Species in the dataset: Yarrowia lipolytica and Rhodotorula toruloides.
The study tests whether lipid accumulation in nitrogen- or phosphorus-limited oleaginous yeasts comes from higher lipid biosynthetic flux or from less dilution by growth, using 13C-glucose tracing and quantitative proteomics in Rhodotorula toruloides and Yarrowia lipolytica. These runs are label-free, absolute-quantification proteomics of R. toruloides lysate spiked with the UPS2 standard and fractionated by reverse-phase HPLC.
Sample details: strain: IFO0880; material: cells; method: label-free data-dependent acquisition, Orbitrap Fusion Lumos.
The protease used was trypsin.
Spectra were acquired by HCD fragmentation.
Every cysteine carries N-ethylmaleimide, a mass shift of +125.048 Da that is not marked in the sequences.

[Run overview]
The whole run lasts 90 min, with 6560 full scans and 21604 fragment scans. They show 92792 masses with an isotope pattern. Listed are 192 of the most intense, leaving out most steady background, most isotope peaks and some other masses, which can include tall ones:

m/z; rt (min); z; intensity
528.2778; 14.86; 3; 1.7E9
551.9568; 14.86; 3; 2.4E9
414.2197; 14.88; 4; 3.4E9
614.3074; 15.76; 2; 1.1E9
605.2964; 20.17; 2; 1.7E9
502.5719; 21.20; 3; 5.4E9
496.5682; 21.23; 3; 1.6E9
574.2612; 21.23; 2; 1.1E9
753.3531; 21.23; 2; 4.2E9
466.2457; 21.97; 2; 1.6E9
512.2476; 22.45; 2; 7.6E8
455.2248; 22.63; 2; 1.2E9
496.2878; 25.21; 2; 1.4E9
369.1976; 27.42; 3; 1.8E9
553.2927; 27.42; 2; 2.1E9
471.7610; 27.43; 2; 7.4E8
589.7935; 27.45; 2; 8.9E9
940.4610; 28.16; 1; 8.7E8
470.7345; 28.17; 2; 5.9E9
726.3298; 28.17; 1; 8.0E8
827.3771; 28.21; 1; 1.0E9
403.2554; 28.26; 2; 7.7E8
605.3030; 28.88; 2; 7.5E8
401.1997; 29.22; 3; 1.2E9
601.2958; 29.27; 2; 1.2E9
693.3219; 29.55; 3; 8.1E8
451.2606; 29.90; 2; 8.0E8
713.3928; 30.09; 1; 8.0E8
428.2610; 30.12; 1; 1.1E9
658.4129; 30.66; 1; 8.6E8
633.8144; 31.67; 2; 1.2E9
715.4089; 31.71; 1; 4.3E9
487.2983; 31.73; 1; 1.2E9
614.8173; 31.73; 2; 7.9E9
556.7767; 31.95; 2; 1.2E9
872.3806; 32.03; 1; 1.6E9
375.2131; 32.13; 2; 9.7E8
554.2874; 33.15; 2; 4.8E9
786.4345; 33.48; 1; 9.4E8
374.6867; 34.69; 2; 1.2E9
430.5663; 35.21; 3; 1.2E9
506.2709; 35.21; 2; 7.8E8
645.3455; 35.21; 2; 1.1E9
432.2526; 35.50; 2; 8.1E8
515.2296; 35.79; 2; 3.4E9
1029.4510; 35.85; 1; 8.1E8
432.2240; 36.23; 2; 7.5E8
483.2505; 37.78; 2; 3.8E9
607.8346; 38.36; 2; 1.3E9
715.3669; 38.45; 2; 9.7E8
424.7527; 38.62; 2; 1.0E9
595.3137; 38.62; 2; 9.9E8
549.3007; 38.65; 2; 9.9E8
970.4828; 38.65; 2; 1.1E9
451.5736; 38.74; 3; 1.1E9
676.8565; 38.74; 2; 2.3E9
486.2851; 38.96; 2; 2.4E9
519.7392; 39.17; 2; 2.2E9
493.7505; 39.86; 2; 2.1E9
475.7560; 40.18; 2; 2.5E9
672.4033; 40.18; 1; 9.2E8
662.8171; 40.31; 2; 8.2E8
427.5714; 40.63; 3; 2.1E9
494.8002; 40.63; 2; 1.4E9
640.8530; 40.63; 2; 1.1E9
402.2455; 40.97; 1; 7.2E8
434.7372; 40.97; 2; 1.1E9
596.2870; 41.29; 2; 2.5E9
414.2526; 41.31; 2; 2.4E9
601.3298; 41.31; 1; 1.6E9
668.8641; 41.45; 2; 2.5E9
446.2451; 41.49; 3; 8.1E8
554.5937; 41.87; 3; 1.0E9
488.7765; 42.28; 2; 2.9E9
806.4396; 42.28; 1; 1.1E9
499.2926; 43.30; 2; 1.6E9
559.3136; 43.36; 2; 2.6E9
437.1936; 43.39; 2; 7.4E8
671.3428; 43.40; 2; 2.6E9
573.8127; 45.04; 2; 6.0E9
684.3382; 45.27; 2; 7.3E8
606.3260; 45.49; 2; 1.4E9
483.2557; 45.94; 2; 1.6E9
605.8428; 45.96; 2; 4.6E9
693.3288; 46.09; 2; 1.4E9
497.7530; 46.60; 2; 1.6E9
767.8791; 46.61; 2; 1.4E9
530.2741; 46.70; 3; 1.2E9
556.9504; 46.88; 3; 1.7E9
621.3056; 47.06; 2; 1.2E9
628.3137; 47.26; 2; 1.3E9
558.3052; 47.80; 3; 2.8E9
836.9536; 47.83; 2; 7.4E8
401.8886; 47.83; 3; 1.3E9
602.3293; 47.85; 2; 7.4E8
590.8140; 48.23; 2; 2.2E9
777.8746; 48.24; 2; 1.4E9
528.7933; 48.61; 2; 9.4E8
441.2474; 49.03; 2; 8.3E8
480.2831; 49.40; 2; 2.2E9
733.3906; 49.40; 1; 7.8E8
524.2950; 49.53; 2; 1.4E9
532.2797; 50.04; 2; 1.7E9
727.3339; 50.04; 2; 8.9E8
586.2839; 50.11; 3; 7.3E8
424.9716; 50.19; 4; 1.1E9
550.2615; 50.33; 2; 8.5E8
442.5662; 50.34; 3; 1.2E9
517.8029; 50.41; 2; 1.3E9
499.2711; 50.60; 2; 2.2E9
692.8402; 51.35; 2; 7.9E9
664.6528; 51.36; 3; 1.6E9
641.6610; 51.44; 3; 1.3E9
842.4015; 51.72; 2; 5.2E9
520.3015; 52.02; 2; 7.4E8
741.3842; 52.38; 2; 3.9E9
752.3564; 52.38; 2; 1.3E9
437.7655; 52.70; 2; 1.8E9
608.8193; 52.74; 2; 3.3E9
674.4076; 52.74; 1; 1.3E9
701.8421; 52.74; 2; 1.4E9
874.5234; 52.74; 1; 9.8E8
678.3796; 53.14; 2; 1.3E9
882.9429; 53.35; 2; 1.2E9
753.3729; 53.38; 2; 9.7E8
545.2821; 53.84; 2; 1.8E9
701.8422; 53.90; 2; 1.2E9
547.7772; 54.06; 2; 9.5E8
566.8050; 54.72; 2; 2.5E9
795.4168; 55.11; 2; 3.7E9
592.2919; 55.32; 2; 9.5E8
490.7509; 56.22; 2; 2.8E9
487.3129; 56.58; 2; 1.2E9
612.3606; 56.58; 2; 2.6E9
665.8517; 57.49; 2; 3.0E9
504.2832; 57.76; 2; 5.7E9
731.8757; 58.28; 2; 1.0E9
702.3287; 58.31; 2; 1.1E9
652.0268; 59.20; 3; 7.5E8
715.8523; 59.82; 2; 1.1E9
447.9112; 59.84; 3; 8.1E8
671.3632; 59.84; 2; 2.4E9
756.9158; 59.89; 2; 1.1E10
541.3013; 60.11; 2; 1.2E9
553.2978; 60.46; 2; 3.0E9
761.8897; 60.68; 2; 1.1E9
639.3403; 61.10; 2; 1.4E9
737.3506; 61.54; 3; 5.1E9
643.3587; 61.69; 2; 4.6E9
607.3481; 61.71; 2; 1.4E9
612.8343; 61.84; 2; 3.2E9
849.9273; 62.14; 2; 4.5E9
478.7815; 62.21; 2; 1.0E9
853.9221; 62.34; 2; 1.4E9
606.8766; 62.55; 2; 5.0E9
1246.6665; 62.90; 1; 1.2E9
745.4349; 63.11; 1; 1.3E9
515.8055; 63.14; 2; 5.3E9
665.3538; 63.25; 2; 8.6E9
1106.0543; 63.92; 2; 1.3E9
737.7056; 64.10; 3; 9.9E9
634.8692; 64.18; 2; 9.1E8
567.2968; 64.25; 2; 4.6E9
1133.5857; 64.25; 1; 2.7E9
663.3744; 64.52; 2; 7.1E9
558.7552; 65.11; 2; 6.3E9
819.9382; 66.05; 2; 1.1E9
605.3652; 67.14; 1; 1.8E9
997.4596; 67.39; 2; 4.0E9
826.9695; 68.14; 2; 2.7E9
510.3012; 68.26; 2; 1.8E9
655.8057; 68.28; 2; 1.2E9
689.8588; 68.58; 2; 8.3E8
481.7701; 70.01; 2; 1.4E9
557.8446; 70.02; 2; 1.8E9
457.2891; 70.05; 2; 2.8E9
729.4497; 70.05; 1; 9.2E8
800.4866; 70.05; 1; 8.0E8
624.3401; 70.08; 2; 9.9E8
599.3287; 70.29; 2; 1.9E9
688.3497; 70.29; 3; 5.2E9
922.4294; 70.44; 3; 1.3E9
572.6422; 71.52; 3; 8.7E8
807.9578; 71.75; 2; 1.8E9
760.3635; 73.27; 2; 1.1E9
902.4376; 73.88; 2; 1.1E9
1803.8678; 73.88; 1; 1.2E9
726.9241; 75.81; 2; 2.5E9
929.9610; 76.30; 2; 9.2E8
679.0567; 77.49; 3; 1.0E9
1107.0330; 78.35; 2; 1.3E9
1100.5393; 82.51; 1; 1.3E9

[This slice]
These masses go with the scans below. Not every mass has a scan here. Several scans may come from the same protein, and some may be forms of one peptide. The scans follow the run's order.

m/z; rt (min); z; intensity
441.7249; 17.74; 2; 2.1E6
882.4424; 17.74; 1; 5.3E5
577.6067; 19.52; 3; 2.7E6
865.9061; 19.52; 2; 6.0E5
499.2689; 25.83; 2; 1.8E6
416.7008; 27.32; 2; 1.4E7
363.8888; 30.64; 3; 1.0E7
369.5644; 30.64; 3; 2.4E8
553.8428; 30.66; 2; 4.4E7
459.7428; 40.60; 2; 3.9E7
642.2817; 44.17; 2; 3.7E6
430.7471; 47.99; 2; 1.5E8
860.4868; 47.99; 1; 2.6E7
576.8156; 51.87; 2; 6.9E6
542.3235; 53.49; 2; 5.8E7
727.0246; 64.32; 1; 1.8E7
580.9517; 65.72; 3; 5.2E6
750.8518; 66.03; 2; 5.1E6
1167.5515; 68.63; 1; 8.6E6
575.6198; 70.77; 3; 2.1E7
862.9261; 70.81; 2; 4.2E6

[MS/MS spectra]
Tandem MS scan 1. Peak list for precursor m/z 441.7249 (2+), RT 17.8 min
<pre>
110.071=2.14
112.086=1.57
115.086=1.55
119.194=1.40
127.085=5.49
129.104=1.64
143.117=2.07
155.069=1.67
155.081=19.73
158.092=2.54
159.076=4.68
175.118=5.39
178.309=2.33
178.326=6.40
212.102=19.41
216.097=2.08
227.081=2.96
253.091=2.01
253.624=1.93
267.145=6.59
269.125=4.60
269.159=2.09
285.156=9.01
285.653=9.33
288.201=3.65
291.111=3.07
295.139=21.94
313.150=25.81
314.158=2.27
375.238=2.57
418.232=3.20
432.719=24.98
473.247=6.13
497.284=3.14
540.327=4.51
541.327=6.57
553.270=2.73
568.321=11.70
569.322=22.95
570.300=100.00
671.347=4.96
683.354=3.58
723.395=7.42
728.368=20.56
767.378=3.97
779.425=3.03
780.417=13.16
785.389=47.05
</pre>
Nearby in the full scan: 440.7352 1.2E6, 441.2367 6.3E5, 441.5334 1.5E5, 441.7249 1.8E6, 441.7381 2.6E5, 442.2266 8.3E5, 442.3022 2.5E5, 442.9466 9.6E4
Identified fragments:
y1+ +R 175.118
y5+ 473.247
y6+ +P 570.300
y6++ 285.653
y7+ +T 671.347
y8+ +G 728.368
y9+ +G 785.389
b2+ +PG 155.081
b3+ +G 212.102
b4+ +T 313.150
y1-NH3+ 158.092
y6-NH3+ 553.270
y9-H2O+ 767.378
b4-H2O+ 295.139
a2+ 127.085
a4+ 285.156
precursor-H2O++ 432.719
internal GT 159.076
internal GGT 216.097
imm(R-NH3) 112.086
Peptide call: PGGTPGGPSR
Reliability: firm, 99%
Alternative assignments: none close
Protein: PHD-type domain-containing protein (FGENESH: predicted gene_7.287, A0A0K3CLF5)

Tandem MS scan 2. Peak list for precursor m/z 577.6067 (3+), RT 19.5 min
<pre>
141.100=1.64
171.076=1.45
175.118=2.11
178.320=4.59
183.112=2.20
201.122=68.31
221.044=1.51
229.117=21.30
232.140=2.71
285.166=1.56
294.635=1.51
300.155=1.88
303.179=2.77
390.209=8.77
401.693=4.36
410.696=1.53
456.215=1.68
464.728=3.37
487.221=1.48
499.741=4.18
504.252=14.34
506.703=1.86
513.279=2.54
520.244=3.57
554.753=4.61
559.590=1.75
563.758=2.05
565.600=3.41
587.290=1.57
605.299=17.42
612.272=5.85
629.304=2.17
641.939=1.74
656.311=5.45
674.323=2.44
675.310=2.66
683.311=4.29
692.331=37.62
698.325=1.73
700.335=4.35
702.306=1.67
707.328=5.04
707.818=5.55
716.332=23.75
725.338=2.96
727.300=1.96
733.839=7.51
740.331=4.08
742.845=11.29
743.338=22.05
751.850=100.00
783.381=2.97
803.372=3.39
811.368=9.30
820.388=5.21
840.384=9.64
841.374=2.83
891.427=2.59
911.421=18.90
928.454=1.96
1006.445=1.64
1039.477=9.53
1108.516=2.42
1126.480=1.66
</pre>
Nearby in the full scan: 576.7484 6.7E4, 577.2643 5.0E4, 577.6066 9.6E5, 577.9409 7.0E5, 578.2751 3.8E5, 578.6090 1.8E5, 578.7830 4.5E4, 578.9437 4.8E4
Identified fragments:
y1+ +R 175.118
y2+ +G 232.140
y3+ +A 303.179
y4+ +S 390.209
y5+ +N 504.252
y6+ +T 605.299
y7+ +S 692.331
y8+ +Q 820.388
y8++ 410.696
y9+ +A 891.427
y10+ +D 1006.445
y14++ 716.332
y15++ +A 751.850
b2+ +DL 229.117
b3+ +A 300.155
b5+ +GR 513.279
b8+ +PDD 840.384
b9+ +A 911.421
b9++ 456.215
b10+ +Q 1039.477
b10++ 520.244
b11++ +S 563.758
y3-H2O+ 285.166
y5-NH3+ 487.221
y6-H2O+ 587.290
y7-H2O+ 674.323
y7-NH3+ 675.310
y8-H2O++ 401.693
y14-H2O++ 707.328
y14-NH3++ 707.818
y15-H2O++ 742.845
y15-NH3++ 743.338
b11-H2O++ 554.753
a2+ 201.122
Peptide call: DLAGRPDDAQSTNSAGR
Reliability: firm, 99%
Alternative assignments: none close
Protein: BY PROTMAP: gi|472588587|gb|EMS26059.1| AGC/YANK protein kinase [Rhodosporidium toruloides NP11] gi|647396376|emb|CDR38506.1| RHTO0S03e10264g1_1 [Rhodosporidium toruloides] (FGENESH: predicted gene_1.447, A0A0K3CBR7)

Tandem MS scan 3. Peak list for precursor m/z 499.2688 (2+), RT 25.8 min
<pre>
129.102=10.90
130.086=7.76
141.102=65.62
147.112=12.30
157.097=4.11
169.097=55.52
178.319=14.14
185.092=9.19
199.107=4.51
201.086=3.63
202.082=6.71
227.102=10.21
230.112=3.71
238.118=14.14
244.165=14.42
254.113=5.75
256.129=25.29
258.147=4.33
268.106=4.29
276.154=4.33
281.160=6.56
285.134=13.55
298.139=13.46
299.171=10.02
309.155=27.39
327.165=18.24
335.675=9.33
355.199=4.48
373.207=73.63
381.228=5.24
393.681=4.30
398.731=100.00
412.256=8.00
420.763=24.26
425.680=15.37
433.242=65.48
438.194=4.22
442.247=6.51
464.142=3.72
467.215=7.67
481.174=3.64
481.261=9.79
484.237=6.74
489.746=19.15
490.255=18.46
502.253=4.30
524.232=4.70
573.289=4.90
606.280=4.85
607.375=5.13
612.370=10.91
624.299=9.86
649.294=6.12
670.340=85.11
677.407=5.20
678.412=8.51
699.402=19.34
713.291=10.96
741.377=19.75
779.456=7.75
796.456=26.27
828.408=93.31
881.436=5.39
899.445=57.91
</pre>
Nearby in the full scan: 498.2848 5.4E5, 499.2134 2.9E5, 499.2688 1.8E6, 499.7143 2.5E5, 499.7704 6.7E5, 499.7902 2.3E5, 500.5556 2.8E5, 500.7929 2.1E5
Identified fragments:
y1+ +K 147.112
y2+ +P 244.165
y4+ +PA 412.256
y6+ +LS 612.370
y7+ +S 699.402
y8+ +P 796.456
y8++ 398.731
y9++ +S 442.247
b3+ +GGS 202.082
y1-H2O+ 129.102
y1-NH3+ 130.086
y9-H2O++ 433.242
internal SPA-H2O 238.118
internal SPA 256.129
Peptide call: GGSPSLSPAPK
Reliability: firm, 99%
Alternative assignments: none close
Protein: PHD-type domain-containing protein (FGENESH: predicted gene_7.287, A0A0K3CLF5)

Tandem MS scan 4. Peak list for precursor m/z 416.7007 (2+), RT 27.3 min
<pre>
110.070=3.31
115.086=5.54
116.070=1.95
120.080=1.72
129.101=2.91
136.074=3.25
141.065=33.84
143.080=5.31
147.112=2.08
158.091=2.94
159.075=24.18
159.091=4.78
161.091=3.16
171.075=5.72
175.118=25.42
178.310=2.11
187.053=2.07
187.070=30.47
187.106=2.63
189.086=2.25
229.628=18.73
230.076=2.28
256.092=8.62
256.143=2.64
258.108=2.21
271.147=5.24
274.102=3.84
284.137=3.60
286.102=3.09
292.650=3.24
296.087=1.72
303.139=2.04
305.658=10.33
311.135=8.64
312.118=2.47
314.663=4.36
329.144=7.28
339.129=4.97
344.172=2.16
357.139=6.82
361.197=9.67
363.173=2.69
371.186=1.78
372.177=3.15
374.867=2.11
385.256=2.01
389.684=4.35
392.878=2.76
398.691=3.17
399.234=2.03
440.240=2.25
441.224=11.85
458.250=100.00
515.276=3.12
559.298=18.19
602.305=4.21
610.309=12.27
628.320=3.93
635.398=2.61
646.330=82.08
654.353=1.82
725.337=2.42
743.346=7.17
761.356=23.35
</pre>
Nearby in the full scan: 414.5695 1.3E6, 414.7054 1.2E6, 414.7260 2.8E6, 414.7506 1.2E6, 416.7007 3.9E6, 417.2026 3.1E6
Identified fragments:
y1+ +R 175.118
y2+ +W 361.197
y3+ +P 458.250
y4+ +T 559.298
y5+ +S 646.330
y6+ +D 761.356
b2+ +AD 187.070
b3+ +S 274.102
y1-NH3+ 158.091
y2-NH3+ 344.172
y3-H2O+ 440.240
y3-NH3+ 441.224
y4-H2O++ 271.147
y5-H2O+ 628.320
y5-H2O++ 314.663
y6-H2O+ 743.346
y6-H2O++ 372.177
b3-H2O+ 256.092
b4-H2O+ 357.139
a2+ 159.075
internal ST-CO 161.091
internal ST-H2O 171.075
internal ST 189.086
internal PW-CO 256.143
internal PW 284.137
imm(W) 159.091
Peptide call: ADSTPWR
Reliability: firm, 98%
Alternative assignments: none close
Protein: PHD-type domain-containing protein (FGENESH: predicted gene_7.287, A0A0K3CLF5)

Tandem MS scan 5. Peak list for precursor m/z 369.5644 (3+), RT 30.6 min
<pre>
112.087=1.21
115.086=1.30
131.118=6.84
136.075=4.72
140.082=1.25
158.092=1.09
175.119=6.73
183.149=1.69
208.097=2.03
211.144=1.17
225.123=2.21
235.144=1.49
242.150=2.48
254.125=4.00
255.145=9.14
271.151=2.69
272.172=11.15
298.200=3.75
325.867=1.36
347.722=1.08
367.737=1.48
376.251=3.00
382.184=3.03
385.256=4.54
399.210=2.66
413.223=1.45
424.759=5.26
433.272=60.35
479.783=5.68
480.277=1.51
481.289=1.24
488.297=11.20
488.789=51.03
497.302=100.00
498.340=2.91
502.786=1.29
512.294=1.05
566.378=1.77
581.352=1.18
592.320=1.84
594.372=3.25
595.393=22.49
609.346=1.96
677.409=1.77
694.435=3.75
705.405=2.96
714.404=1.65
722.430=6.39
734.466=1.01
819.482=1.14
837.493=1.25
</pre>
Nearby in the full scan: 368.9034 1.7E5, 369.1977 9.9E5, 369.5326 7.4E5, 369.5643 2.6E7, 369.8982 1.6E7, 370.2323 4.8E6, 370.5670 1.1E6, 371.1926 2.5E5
Identified fragments:
y1+ +R 175.119
y2+ +P 272.172
y3+ +I 385.256
y4+ +I 498.340
y5+ +P 595.393
y5++ 298.200
y6++ +R 376.251
y7++ +N 433.272
y8++ +Q 497.302
b2+ +LQ 242.150
b4+ +NR 512.294
b5+ +P 609.346
b6+ +I 722.430
y1-NH3+ 158.092
y2-NH3+ 255.145
y6-NH3+ 734.466
y6-NH3++ 367.737
y7-NH3++ 424.759
y8-NH3++ 488.789
b2-NH3+ 225.123
b5-NH3+ 592.320
b6-NH3+ 705.405
a5+ 581.352
a6+ 694.435
internal PI-CO 183.149
internal PI 211.144
internal NR 271.151
internal QNR 399.210
internal NRPI 481.289
imm(R-NH3) 112.087
Peptide call: LQNRPIIPR
Reliability: firm, 99%
Alternative assignments: none close
Protein: BY PROTMAP: gi|342321539|gb|EGU13472.1| GTP binding protein 4 [Rhodotorula glutinis ATCC 204091] (FGENESH: predicted gene_8.279, A0A0K3CHX8)

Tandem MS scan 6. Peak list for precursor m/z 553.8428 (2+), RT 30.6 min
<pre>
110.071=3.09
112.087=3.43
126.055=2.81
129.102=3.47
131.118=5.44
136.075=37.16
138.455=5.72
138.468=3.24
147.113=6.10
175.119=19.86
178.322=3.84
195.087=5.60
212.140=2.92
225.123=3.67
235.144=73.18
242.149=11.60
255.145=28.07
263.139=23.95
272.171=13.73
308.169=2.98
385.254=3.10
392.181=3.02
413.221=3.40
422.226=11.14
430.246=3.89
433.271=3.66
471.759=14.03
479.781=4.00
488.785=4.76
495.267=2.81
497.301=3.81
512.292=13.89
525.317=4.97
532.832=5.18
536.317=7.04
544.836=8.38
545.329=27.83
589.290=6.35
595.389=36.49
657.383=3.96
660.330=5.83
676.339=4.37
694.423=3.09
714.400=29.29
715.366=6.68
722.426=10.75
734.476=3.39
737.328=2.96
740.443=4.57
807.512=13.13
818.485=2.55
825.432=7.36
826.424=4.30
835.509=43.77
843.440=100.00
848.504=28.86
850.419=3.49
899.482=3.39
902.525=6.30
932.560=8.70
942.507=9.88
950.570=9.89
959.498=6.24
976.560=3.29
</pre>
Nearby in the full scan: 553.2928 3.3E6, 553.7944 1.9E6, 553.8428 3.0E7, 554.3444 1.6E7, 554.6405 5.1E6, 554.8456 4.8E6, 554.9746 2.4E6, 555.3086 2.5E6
Same neutral mass as scan 5, at another charge and at about the same time. Shared peaks include that scan's b4+, b6+, y1+, y2+, y3+, y5+, y7++ and y8++.
Identified fragments:
y1+ +R 175.119
y2+ +P 272.171
y3+ +I 385.254
y5+ +PI 595.389
y7++ +NR 433.271
y8++ +Q 497.301
b2+ +LQ 242.149
b4+ +NR 512.292
b6+ +PI 722.426
b7+ +I 835.509
b8+ +P 932.560
y2-NH3+ 255.145
y7-NH3+ 848.504
y8-NH3+ 976.560
y8-NH3++ 488.785
b2-NH3+ 225.123
b4-NH3+ 495.267
b7-NH3+ 818.485
a7+ 807.512
precursor-H2O++ 544.836
precursor-NH3++ 545.329
imm(R-NH3) 112.087
Peptide call: LQNRPIIPR
Reliability: firm, 98%
Alternative assignments: none close
Protein: BY PROTMAP: gi|342321539|gb|EGU13472.1| GTP binding protein 4 [Rhodotorula glutinis ATCC 204091] (FGENESH: predicted gene_8.279, A0A0K3CHX8)

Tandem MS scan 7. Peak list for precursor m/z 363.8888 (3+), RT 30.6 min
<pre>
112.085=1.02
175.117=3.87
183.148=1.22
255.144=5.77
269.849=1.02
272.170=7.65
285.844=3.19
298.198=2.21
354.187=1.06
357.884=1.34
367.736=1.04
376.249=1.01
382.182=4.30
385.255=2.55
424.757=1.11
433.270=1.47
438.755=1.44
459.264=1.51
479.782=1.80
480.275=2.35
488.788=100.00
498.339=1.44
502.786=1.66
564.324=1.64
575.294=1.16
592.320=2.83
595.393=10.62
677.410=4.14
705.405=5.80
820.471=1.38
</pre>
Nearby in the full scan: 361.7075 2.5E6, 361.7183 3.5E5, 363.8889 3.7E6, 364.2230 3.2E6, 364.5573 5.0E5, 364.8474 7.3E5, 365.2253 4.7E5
Identified fragments:
y1+ +R 175.117
y2+ +P 272.170
y3+ +I 385.255
y4+ +I 498.339
y5+ +P 595.393
y5++ 298.198
y6++ +R 376.249
y7++ +N[Ammonia-loss] 424.757
y8++ +Q 488.788
b5+ 592.320
b6+ +I 705.405
y2-NH3+ 255.144
y6-NH3++ 367.736
y8-NH3++ 480.275
b5-NH3+ 575.294
a5+ 564.324
a6+ 677.410
precursor-H2O+++ 357.884
internal QN[Ammonia-loss]R 382.182
imm(R-NH3) 112.085
Peptide call: LQN[Ammonia-loss]RPIIPR
Reliability: tentative, 45%
Alternative assignments: LQ[Ammonia-loss]NRPIIPR [speculative, 30%]
The doubt is over which residue is modified.
Protein: BY PROTMAP: gi|342321539|gb|EGU13472.1| GTP binding protein 4 [Rhodotorula glutinis ATCC 204091] (FGENESH: predicted gene_8.279, A0A0K3CHX8), if the peptide is right

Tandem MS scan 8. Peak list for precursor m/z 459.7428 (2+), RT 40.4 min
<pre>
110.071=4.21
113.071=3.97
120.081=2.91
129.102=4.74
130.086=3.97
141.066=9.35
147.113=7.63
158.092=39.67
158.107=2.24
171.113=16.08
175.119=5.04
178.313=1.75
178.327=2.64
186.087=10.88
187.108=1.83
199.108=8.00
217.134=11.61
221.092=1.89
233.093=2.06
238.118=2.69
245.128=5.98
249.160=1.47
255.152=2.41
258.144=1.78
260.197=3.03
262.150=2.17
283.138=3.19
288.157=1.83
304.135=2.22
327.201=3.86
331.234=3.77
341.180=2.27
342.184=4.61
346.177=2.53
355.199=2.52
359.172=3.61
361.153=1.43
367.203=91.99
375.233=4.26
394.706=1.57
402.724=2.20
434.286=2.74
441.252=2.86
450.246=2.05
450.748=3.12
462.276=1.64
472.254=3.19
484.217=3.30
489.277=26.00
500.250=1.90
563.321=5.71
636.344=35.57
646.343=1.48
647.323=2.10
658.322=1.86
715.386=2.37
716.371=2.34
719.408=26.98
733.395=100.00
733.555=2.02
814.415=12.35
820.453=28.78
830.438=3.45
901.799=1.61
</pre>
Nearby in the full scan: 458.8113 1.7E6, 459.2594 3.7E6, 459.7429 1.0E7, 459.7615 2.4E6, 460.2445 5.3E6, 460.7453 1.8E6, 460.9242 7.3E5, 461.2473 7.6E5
Identified fragments:
y1+ +R 175.119
y2+ +S 262.150
y3+ +I 375.233
y4+ +N 489.277
y5+ +F 636.344
y6+ +P 733.395
y6++ 367.203
y7++ +A 402.724
b2+ +NA 186.087
b3+ +P 283.138
y2-NH3+ 245.128
y4-NH3+ 472.254
y6-H2O+ 715.386
y6-NH3+ 716.371
a2+ 158.092
internal PFN 359.172
imm(F) 120.081
Peptide call: NAPFNISR
Reliability: firm, 99%
Alternative assignments: none close
Protein: BY PROTMAP: gi|342321575|gb|EGU13508.1| Thioredoxin-like protein 5 [Rhodotorula glutinis ATCC 204091] (FGENESH: predicted gene_8.179, A0A0K3CHP2)

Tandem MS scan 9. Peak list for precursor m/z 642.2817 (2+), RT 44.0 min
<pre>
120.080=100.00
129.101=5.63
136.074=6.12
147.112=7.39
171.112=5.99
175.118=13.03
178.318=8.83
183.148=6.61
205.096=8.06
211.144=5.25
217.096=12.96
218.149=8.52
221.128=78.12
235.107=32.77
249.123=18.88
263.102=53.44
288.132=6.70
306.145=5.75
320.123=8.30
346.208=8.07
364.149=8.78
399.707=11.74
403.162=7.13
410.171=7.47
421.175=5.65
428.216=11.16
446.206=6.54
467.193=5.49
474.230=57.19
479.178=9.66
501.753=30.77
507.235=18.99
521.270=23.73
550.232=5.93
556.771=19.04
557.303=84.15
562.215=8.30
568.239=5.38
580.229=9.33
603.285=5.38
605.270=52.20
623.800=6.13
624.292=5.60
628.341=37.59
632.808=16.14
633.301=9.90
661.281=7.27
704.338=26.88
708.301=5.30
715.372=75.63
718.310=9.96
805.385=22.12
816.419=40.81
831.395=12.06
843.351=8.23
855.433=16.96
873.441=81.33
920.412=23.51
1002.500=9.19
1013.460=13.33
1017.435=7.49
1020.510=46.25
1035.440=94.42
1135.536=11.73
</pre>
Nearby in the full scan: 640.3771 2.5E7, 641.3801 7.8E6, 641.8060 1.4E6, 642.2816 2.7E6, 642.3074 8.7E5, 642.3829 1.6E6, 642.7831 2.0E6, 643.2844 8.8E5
Identified fragments:
y1+ +R 175.118
y4+ +PSD 474.230
y5+ +M 605.270
y6+ +V 704.338
y7+ +T 805.385
y8+ +D 920.412
y9+ +D 1035.440
b2+ +TF 249.123
b3+ +D 364.149
b4+ +D 479.178
b5+ +T 580.229
y9-H2O+ 1017.435
b5-H2O+ 562.215
b6-H2O+ 661.281
a2+ 221.128
imm(F) 120.080
Peptide call: TFDDTVMPSDR
Reliability: firm, 99%
Alternative assignments: none close
Protein: Glyoxalase/Bleomycin resistance protein/Dihydroxybiphenyl dioxygenase (AAT19DRAFT_12423, A0A2T0AG91)

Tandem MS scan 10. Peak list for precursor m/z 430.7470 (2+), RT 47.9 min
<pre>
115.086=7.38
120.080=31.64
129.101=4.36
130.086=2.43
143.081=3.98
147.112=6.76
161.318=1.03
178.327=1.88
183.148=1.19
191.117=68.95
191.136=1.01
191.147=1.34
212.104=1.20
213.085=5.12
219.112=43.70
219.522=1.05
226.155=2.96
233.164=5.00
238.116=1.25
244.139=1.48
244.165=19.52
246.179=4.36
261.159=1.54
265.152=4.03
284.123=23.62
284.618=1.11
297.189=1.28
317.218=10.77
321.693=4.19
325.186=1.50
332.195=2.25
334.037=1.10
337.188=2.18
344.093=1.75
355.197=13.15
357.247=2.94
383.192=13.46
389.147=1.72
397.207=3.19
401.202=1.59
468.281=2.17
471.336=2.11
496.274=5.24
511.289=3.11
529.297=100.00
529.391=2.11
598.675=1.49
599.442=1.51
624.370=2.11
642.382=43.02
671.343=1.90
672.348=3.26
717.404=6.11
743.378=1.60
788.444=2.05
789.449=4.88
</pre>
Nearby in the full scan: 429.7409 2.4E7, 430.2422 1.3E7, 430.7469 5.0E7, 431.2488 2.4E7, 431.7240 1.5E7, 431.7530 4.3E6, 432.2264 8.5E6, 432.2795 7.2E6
Identified fragments:
y1+ +K 147.112
y2+ +V 246.179
y3+ +A 317.218
y5+ +PD 529.297
y5++ 265.152
y6+ +I 642.382
y6++ 321.693
y7+ +F 789.449
b2+ +AF 219.112
b3+ +I 332.195
y1-H2O+ 129.101
y1-NH3+ 130.086
y5-H2O+ 511.289
y6-H2O+ 624.370
a2+ 191.117
internal PD 213.085
internal FI-CO 233.164
internal FI 261.159
internal PDA 284.123
internal PDAV 383.192
internal IPDA 397.207
imm(F) 120.080
Peptide call: AFIPDAVK
Reliability: firm, 99%
Alternative assignments: none close
Protein: BY PROTMAP: gi|342321539|gb|EGU13472.1| GTP binding protein 4 [Rhodotorula glutinis ATCC 204091] (FGENESH: predicted gene_8.279, A0A0K3CHX8)

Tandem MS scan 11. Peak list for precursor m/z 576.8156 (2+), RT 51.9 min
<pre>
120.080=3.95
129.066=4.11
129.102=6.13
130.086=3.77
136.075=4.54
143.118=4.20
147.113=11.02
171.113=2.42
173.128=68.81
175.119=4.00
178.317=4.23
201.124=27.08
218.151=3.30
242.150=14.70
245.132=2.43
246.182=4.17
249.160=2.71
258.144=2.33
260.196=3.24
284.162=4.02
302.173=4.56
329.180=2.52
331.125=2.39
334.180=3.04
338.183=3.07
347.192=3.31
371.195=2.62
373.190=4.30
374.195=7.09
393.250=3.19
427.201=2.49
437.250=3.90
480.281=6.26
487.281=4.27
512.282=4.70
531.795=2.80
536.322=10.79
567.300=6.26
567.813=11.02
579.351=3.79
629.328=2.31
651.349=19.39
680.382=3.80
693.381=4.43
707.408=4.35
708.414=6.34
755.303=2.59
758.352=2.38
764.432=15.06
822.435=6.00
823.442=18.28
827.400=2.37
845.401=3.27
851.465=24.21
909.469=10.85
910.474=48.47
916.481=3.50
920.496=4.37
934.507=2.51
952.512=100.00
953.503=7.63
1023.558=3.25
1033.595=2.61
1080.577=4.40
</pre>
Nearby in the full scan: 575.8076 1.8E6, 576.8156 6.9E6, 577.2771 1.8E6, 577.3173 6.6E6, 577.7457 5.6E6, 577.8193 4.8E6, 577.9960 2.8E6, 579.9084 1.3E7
Identified fragments: nothing assigned
Peptide call: unassigned
Part of the spectrum fits: AGLSDQVSFVK, 2+, precursor 575.81. Ions: b2+ 129.066, y1+ 147.113, b3+ 242.150, y2+ 246.182, b4+ 329.180, y3+ 393.250, y4+ 480.281, y5+ 579.351, y6+ 707.408, y7+ 822.435, y8+ 909.469

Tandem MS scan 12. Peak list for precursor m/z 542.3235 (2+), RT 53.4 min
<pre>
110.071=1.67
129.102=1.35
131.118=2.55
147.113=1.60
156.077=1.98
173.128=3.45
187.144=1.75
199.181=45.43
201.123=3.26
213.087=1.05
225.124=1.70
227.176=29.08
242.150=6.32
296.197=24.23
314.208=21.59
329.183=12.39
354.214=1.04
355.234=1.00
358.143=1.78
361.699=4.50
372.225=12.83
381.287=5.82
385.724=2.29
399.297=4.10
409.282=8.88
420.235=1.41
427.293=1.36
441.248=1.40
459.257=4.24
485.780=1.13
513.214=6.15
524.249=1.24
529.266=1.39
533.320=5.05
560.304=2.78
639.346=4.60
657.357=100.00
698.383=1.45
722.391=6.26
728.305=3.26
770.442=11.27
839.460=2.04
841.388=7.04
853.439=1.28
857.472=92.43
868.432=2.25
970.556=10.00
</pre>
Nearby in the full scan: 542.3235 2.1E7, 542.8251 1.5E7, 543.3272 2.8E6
Identified fragments:
y1+ +K 147.113
y4+ +PAG 372.225
y5+ +S 459.257
y6+ +T 560.304
y7+ +P 657.357
y7++ 329.183
y8+ +L 770.442
y8++ 385.724
y9+ +S 857.472
y10+ +L 970.556
y10++ 485.780
b2+ +IL 227.176
b3+ +S 314.208
b4+ +L 427.293
y1-H2O+ 129.102
y4-H2O+ 354.214
y5-H2O+ 441.248
y7-H2O+ 639.346
y9-H2O+ 839.460
y9-H2O++ 420.235
b3-H2O+ 296.197
b4-H2O+ 409.282
a2+ 199.181
a4+ 399.297
precursor-H2O++ 533.320
internal LS-CO 173.128
internal LS 201.123
Peptide call: ILSLPTSPAGK
Reliability: firm, 99%
Alternative assignments: none close
Protein: RNA helicase (FGENESH: predicted gene_6.237, A0A0K3CCH8)

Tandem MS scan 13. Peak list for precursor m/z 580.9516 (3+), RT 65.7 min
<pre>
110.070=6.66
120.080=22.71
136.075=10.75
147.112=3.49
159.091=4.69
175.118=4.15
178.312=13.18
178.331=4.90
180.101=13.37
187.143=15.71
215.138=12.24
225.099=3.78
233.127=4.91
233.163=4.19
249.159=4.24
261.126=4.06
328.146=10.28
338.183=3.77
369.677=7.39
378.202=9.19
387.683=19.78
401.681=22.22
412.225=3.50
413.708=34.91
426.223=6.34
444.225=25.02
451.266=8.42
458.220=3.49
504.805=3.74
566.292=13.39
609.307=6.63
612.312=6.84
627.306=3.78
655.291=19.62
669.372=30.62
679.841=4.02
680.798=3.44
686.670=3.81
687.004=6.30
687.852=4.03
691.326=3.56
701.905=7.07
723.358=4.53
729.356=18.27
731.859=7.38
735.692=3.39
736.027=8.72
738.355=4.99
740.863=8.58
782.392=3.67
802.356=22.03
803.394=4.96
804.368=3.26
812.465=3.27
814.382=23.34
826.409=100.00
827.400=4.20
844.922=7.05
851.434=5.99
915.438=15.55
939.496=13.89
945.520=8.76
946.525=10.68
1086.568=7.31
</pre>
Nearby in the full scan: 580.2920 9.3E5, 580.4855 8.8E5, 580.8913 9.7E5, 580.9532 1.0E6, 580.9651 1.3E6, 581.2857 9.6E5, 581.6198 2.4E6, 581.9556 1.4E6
Identified fragments:
y1+ +R 175.118
y3+ +YL 451.266
y4+ +D 566.292
y5+ +Y 729.356
y6+ +P 826.409
y6++ 413.708
y7+ +L 939.496
y8+ +F 1086.568
y9++ +H 612.312
y11++ +EQ 740.863
y12++ +M[Oxidation] 814.382
b2+ +LM[Oxidation] 261.126
b5+ +EQH 655.291
b5++ 328.146
b6+ +F 802.356
b6++ 401.681
b7+ +L 915.438
b7++ 458.220
y11-H2O++ 731.859
b6-CH4SO+ 738.355
imm(H) 110.070
imm(F) 120.080
imm(Y) 136.075
Peptide call: LM[Oxidation]EQHFLPYDYLR
Reliability: firm, 99%
Alternative assignments: none close
Protein: BY PROTMAP: gi|472588587|gb|EMS26059.1| AGC/YANK protein kinase [Rhodosporidium toruloides NP11] gi|647396376|emb|CDR38506.1| RHTO0S03e10264g1_1 [Rhodosporidium toruloides] (FGENESH: predicted gene_1.447, A0A0K3CBR7)

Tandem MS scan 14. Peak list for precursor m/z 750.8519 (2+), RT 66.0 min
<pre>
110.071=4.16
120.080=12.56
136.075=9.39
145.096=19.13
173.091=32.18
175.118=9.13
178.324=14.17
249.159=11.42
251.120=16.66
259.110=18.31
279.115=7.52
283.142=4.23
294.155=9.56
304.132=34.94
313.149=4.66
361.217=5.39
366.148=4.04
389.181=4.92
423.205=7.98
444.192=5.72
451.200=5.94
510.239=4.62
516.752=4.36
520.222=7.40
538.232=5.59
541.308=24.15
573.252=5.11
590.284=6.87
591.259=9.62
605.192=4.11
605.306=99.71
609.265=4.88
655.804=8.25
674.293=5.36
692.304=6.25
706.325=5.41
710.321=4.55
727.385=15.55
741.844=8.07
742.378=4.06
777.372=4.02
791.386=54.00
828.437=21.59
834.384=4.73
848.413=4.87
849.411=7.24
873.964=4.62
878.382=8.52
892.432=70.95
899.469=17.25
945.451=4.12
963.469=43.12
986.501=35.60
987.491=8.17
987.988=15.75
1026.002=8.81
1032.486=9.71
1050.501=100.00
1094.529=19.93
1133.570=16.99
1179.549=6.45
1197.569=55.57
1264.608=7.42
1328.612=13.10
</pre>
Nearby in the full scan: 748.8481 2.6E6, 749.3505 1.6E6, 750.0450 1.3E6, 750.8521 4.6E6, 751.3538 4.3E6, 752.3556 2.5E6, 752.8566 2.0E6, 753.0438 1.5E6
Identified fragments:
y1+ +R 175.118
y3+ +SV 361.217
y5+ +PM[Oxidation] 605.306
y6+ +W 791.386
y7+ +T 892.432
y8+ +A 963.469
y9+ +S 1050.501
y10+ +F 1197.569
y11+ +M 1328.612
b2+ +TA 173.091
b3+ +M 304.132
b4+ +F 451.200
b5+ +S 538.232
b6+ +A 609.265
b7+ +T 710.321
y5-CH4SO+ 541.308
y6-CH4SO+ 727.385
y7-CH4SO+ 828.437
y8-CH4SO+ 899.469
y8-H2O+ 945.451
y9-CH4SO+ 986.501
y9-H2O+ 1032.486
y9-H2O++ 516.752
y10-CH4SO+ 1133.570
y10-H2O+ 1179.549
y10-H2O++ 590.284
y11-CH4SO+ 1264.608
y11-H2O++ 655.804
b5-H2O+ 520.222
b6-H2O+ 591.259
b7-H2O+ 692.304
b8-H2O+ 878.382
a2+ 145.096
a4+ 423.205
a5+ 510.239
precursor-H2O++ 741.844
internal MF-CO 251.120
internal MF 279.115
internal MFS 366.148
imm(F) 120.080
Peptide call: TAMFSATWPM[Oxidation]SVR
Reliability: firm, 99%
Alternative assignments: none close
Protein: RNA helicase (FGENESH: predicted gene_6.237, A0A0K3CCH8)

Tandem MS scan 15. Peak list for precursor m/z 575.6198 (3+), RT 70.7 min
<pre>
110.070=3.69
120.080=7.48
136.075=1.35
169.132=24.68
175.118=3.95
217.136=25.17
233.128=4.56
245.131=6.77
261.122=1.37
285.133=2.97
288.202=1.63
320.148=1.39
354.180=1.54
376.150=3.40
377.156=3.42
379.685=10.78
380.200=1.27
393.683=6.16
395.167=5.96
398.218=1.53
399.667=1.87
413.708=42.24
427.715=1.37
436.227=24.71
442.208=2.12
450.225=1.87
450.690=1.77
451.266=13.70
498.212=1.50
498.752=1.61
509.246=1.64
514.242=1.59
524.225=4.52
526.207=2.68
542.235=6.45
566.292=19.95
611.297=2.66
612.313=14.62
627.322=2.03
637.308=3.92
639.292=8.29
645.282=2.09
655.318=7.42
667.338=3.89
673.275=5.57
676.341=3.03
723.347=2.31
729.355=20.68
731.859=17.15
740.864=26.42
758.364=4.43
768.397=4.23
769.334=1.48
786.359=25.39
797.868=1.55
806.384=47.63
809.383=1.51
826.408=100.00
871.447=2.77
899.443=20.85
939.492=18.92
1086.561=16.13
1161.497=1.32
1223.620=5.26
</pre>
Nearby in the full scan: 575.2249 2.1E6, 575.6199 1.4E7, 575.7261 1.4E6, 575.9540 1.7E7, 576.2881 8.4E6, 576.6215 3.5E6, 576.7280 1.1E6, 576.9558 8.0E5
Against scan 13, this peptide measures about 16.00 Da lighter. Shared peaks include that scan's y4+, y5+, y6+, y6++, y7+, y8+, y9++ and y11++. Shifted by that mass, divided by the ion's charge: scan 13's b2+ to 245.131, b5+ to 639.292, b5++ to 320.148, b6+ to 786.359, b6++ to 393.683.
Identified fragments:
y1+ +R 175.118
y2+ +L 288.202
y3+ +Y 451.266
y4+ +D 566.292
y5+ +Y 729.355
y6+ +P 826.408
y6++ 413.708
y7+ +L 939.492
y8+ +F 1086.561
y9+ +H 1223.620
y9++ 612.313
y10++ +Q 676.341
y11++ +E 740.864
y12++ +M 806.384
b2+ +LM 245.131
b5+ +EQH 639.292
b5++ 320.148
b6+ +F 786.359
b6++ 393.683
b7+ +L 899.443
b7++ 450.225
b8++ +P 498.752
y6-NH3+ 809.383
y10-H2O++ 667.338
y11-H2O++ 731.859
y12-NH3++ 797.868
b6-NH3+ 769.334
a2+ 217.136
a5+ 611.297
a6+ 758.364
a7+ 871.447
internal PY-CO 233.128
internal PY 261.122
internal HF 285.133
internal PYD 376.150
internal EQH-H2O 377.156
internal EQH 395.167
internal HFL 398.218
internal MEQH 526.207
internal EQHF 542.235
imm(H) 110.070
imm(F) 120.080
imm(Y) 136.075
Peptide call: LMEQHFLPYDYLR
Reliability: firm, 99%
Alternative assignments: none close
Protein: BY PROTMAP: gi|472588587|gb|EMS26059.1| AGC/YANK protein kinase [Rhodosporidium toruloides NP11] gi|647396376|emb|CDR38506.1| RHTO0S03e10264g1_1 [Rhodosporidium toruloides] (FGENESH: predicted gene_1.447, A0A0K3CBR7)

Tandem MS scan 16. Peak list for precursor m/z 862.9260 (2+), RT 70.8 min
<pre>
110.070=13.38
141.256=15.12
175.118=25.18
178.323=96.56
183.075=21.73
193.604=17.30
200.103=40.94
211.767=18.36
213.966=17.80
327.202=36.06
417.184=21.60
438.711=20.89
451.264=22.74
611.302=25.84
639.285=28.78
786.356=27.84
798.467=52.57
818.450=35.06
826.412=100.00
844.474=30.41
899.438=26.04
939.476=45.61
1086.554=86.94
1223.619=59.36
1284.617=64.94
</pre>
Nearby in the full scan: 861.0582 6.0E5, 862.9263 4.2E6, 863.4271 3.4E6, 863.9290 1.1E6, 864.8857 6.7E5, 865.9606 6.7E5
Same neutral mass as scan 15, in a different charge state and at about the same time. Shared peaks include scan 15's b6+, b7+, y1+, y3+, y6+, y7+, y8+ and y9+.
Identified fragments:
y1+ +R 175.118
y3+ +YL 451.264
y6+ +PYD 826.412
y7+ +L 939.476
y8+ +F 1086.554
y9+ +H 1223.619
b5+ 639.285
b6+ +F 786.356
b7+ +L 899.438
imm(H) 110.070
Peptide call: LMEQHFLPYDYLR
Reliability: firm, 99%
Alternative assignments: none close
Protein: BY PROTMAP: gi|472588587|gb|EMS26059.1| AGC/YANK protein kinase [Rhodosporidium toruloides NP11] gi|647396376|emb|CDR38506.1| RHTO0S03e10264g1_1 [Rhodosporidium toruloides] (FGENESH: predicted gene_1.447, A0A0K3CBR7)

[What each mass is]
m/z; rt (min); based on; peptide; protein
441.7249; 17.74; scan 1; PGGTPGGPSR; PHD-type domain-containing protein (A0A0K3CLF5)
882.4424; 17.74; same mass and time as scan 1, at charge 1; PGGTPGGPSR; PHD-type domain-containing protein (A0A0K3CLF5)
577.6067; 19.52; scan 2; DLAGRPDDAQSTNSAGR; BY PROTMAP: gi|472588587|gb|EMS26059.1| AGC/YANK protein kinase [Rhodosporidium toruloides NP11] gi|647396376|emb|CDR38506.1| RHTO0S03e10264g1_1 [Rhodosporidium toruloides] (A0A0K3CBR7)
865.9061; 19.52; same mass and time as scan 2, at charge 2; DLAGRPDDAQSTNSAGR; BY PROTMAP: gi|472588587|gb|EMS26059.1| AGC/YANK protein kinase [Rhodosporidium toruloides NP11] gi|647396376|emb|CDR38506.1| RHTO0S03e10264g1_1 [Rhodosporidium toruloides] (A0A0K3CBR7)
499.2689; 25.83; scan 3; GGSPSLSPAPK; PHD-type domain-containing protein (A0A0K3CLF5)
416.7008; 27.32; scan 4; ADSTPWR; PHD-type domain-containing protein (A0A0K3CLF5)
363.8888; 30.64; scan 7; LQN[Ammonia-loss]RPIIPR (only a guess); BY PROTMAP: gi|342321539|gb|EGU13472.1| GTP binding protein 4 [Rhodotorula glutinis ATCC 204091] (A0A0K3CHX8), if the peptide is right
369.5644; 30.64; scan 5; LQNRPIIPR; BY PROTMAP: gi|342321539|gb|EGU13472.1| GTP binding protein 4 [Rhodotorula glutinis ATCC 204091] (A0A0K3CHX8)
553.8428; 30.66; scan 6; LQNRPIIPR; BY PROTMAP: gi|342321539|gb|EGU13472.1| GTP binding protein 4 [Rhodotorula glutinis ATCC 204091] (A0A0K3CHX8)
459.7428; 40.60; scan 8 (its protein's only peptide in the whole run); NAPFNISR; BY PROTMAP: gi|342321575|gb|EGU13508.1| Thioredoxin-like protein 5 [Rhodotorula glutinis ATCC 204091] (A0A0K3CHP2) (rests on one peptide)
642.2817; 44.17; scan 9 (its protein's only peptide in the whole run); TFDDTVMPSDR; Glyoxalase/Bleomycin resistance protein/Dihydroxybiphenyl dioxygenase (A0A2T0AG91) (rests on one peptide)
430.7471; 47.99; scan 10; AFIPDAVK; BY PROTMAP: gi|342321539|gb|EGU13472.1| GTP binding protein 4 [Rhodotorula glutinis ATCC 204091] (A0A0K3CHX8)
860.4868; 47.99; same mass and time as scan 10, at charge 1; AFIPDAVK; BY PROTMAP: gi|342321539|gb|EGU13472.1| GTP binding protein 4 [Rhodotorula glutinis ATCC 204091] (A0A0K3CHX8)
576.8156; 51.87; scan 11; unlabelled; -
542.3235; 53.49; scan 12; ILSLPTSPAGK; RNA helicase (A0A0K3CCH8)
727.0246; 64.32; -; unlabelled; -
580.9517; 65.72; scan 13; LM[Oxidation]EQHFLPYDYLR; BY PROTMAP: gi|472588587|gb|EMS26059.1| AGC/YANK protein kinase [Rhodosporidium toruloides NP11] gi|647396376|emb|CDR38506.1| RHTO0S03e10264g1_1 [Rhodosporidium toruloides] (A0A0K3CBR7)
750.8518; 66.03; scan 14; TAMFSATWPM[Oxidation]SVR; RNA helicase (A0A0K3CCH8)
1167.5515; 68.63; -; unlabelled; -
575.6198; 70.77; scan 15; LMEQHFLPYDYLR; BY PROTMAP: gi|472588587|gb|EMS26059.1| AGC/YANK protein kinase [Rhodosporidium toruloides NP11] gi|647396376|emb|CDR38506.1| RHTO0S03e10264g1_1 [Rhodosporidium toruloides] (A0A0K3CBR7)
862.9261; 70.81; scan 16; LMEQHFLPYDYLR; BY PROTMAP: gi|472588587|gb|EMS26059.1| AGC/YANK protein kinase [Rhodosporidium toruloides NP11] gi|647396376|emb|CDR38506.1| RHTO0S03e10264g1_1 [Rhodosporidium toruloides] (A0A0K3CBR7)

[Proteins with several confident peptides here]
- Scans 1, 3 and 4: 3 peptides of PHD-type domain-containing protein (FGENESH: predicted gene_7.287, A0A0K3CLF5). These scans cover residues 516-525, 528-538 and 593-599 of its 767 residues.
- Scans 2, 13, 15 and 16: 2 peptides of BY PROTMAP: gi|472588587|gb|EMS26059.1| AGC/YANK protein kinase [Rhodosporidium toruloides NP11] gi|647396376|emb|CDR38506.1| RHTO0S03e10264g1_1 [Rhodosporidium toruloides] (FGENESH: predicted gene_1.447, A0A0K3CBR7). These scans cover residues 345-357 and 452-468 of its 515 residues.
- Scans 5, 6 and 10: 2 peptides of BY PROTMAP: gi|342321539|gb|EGU13472.1| GTP binding protein 4 [Rhodotorula glutinis ATCC 204091] (FGENESH: predicted gene_8.279, A0A0K3CHX8). These scans cover residues 376-383 and 506-514 of its 1007 residues. Scan 7 may belong here too.
- Scans 12 and 14: 2 peptides of RNA helicase (FGENESH: predicted gene_6.237, A0A0K3CCH8). These scans cover residues 236-246 and 381-393 of its 623 residues.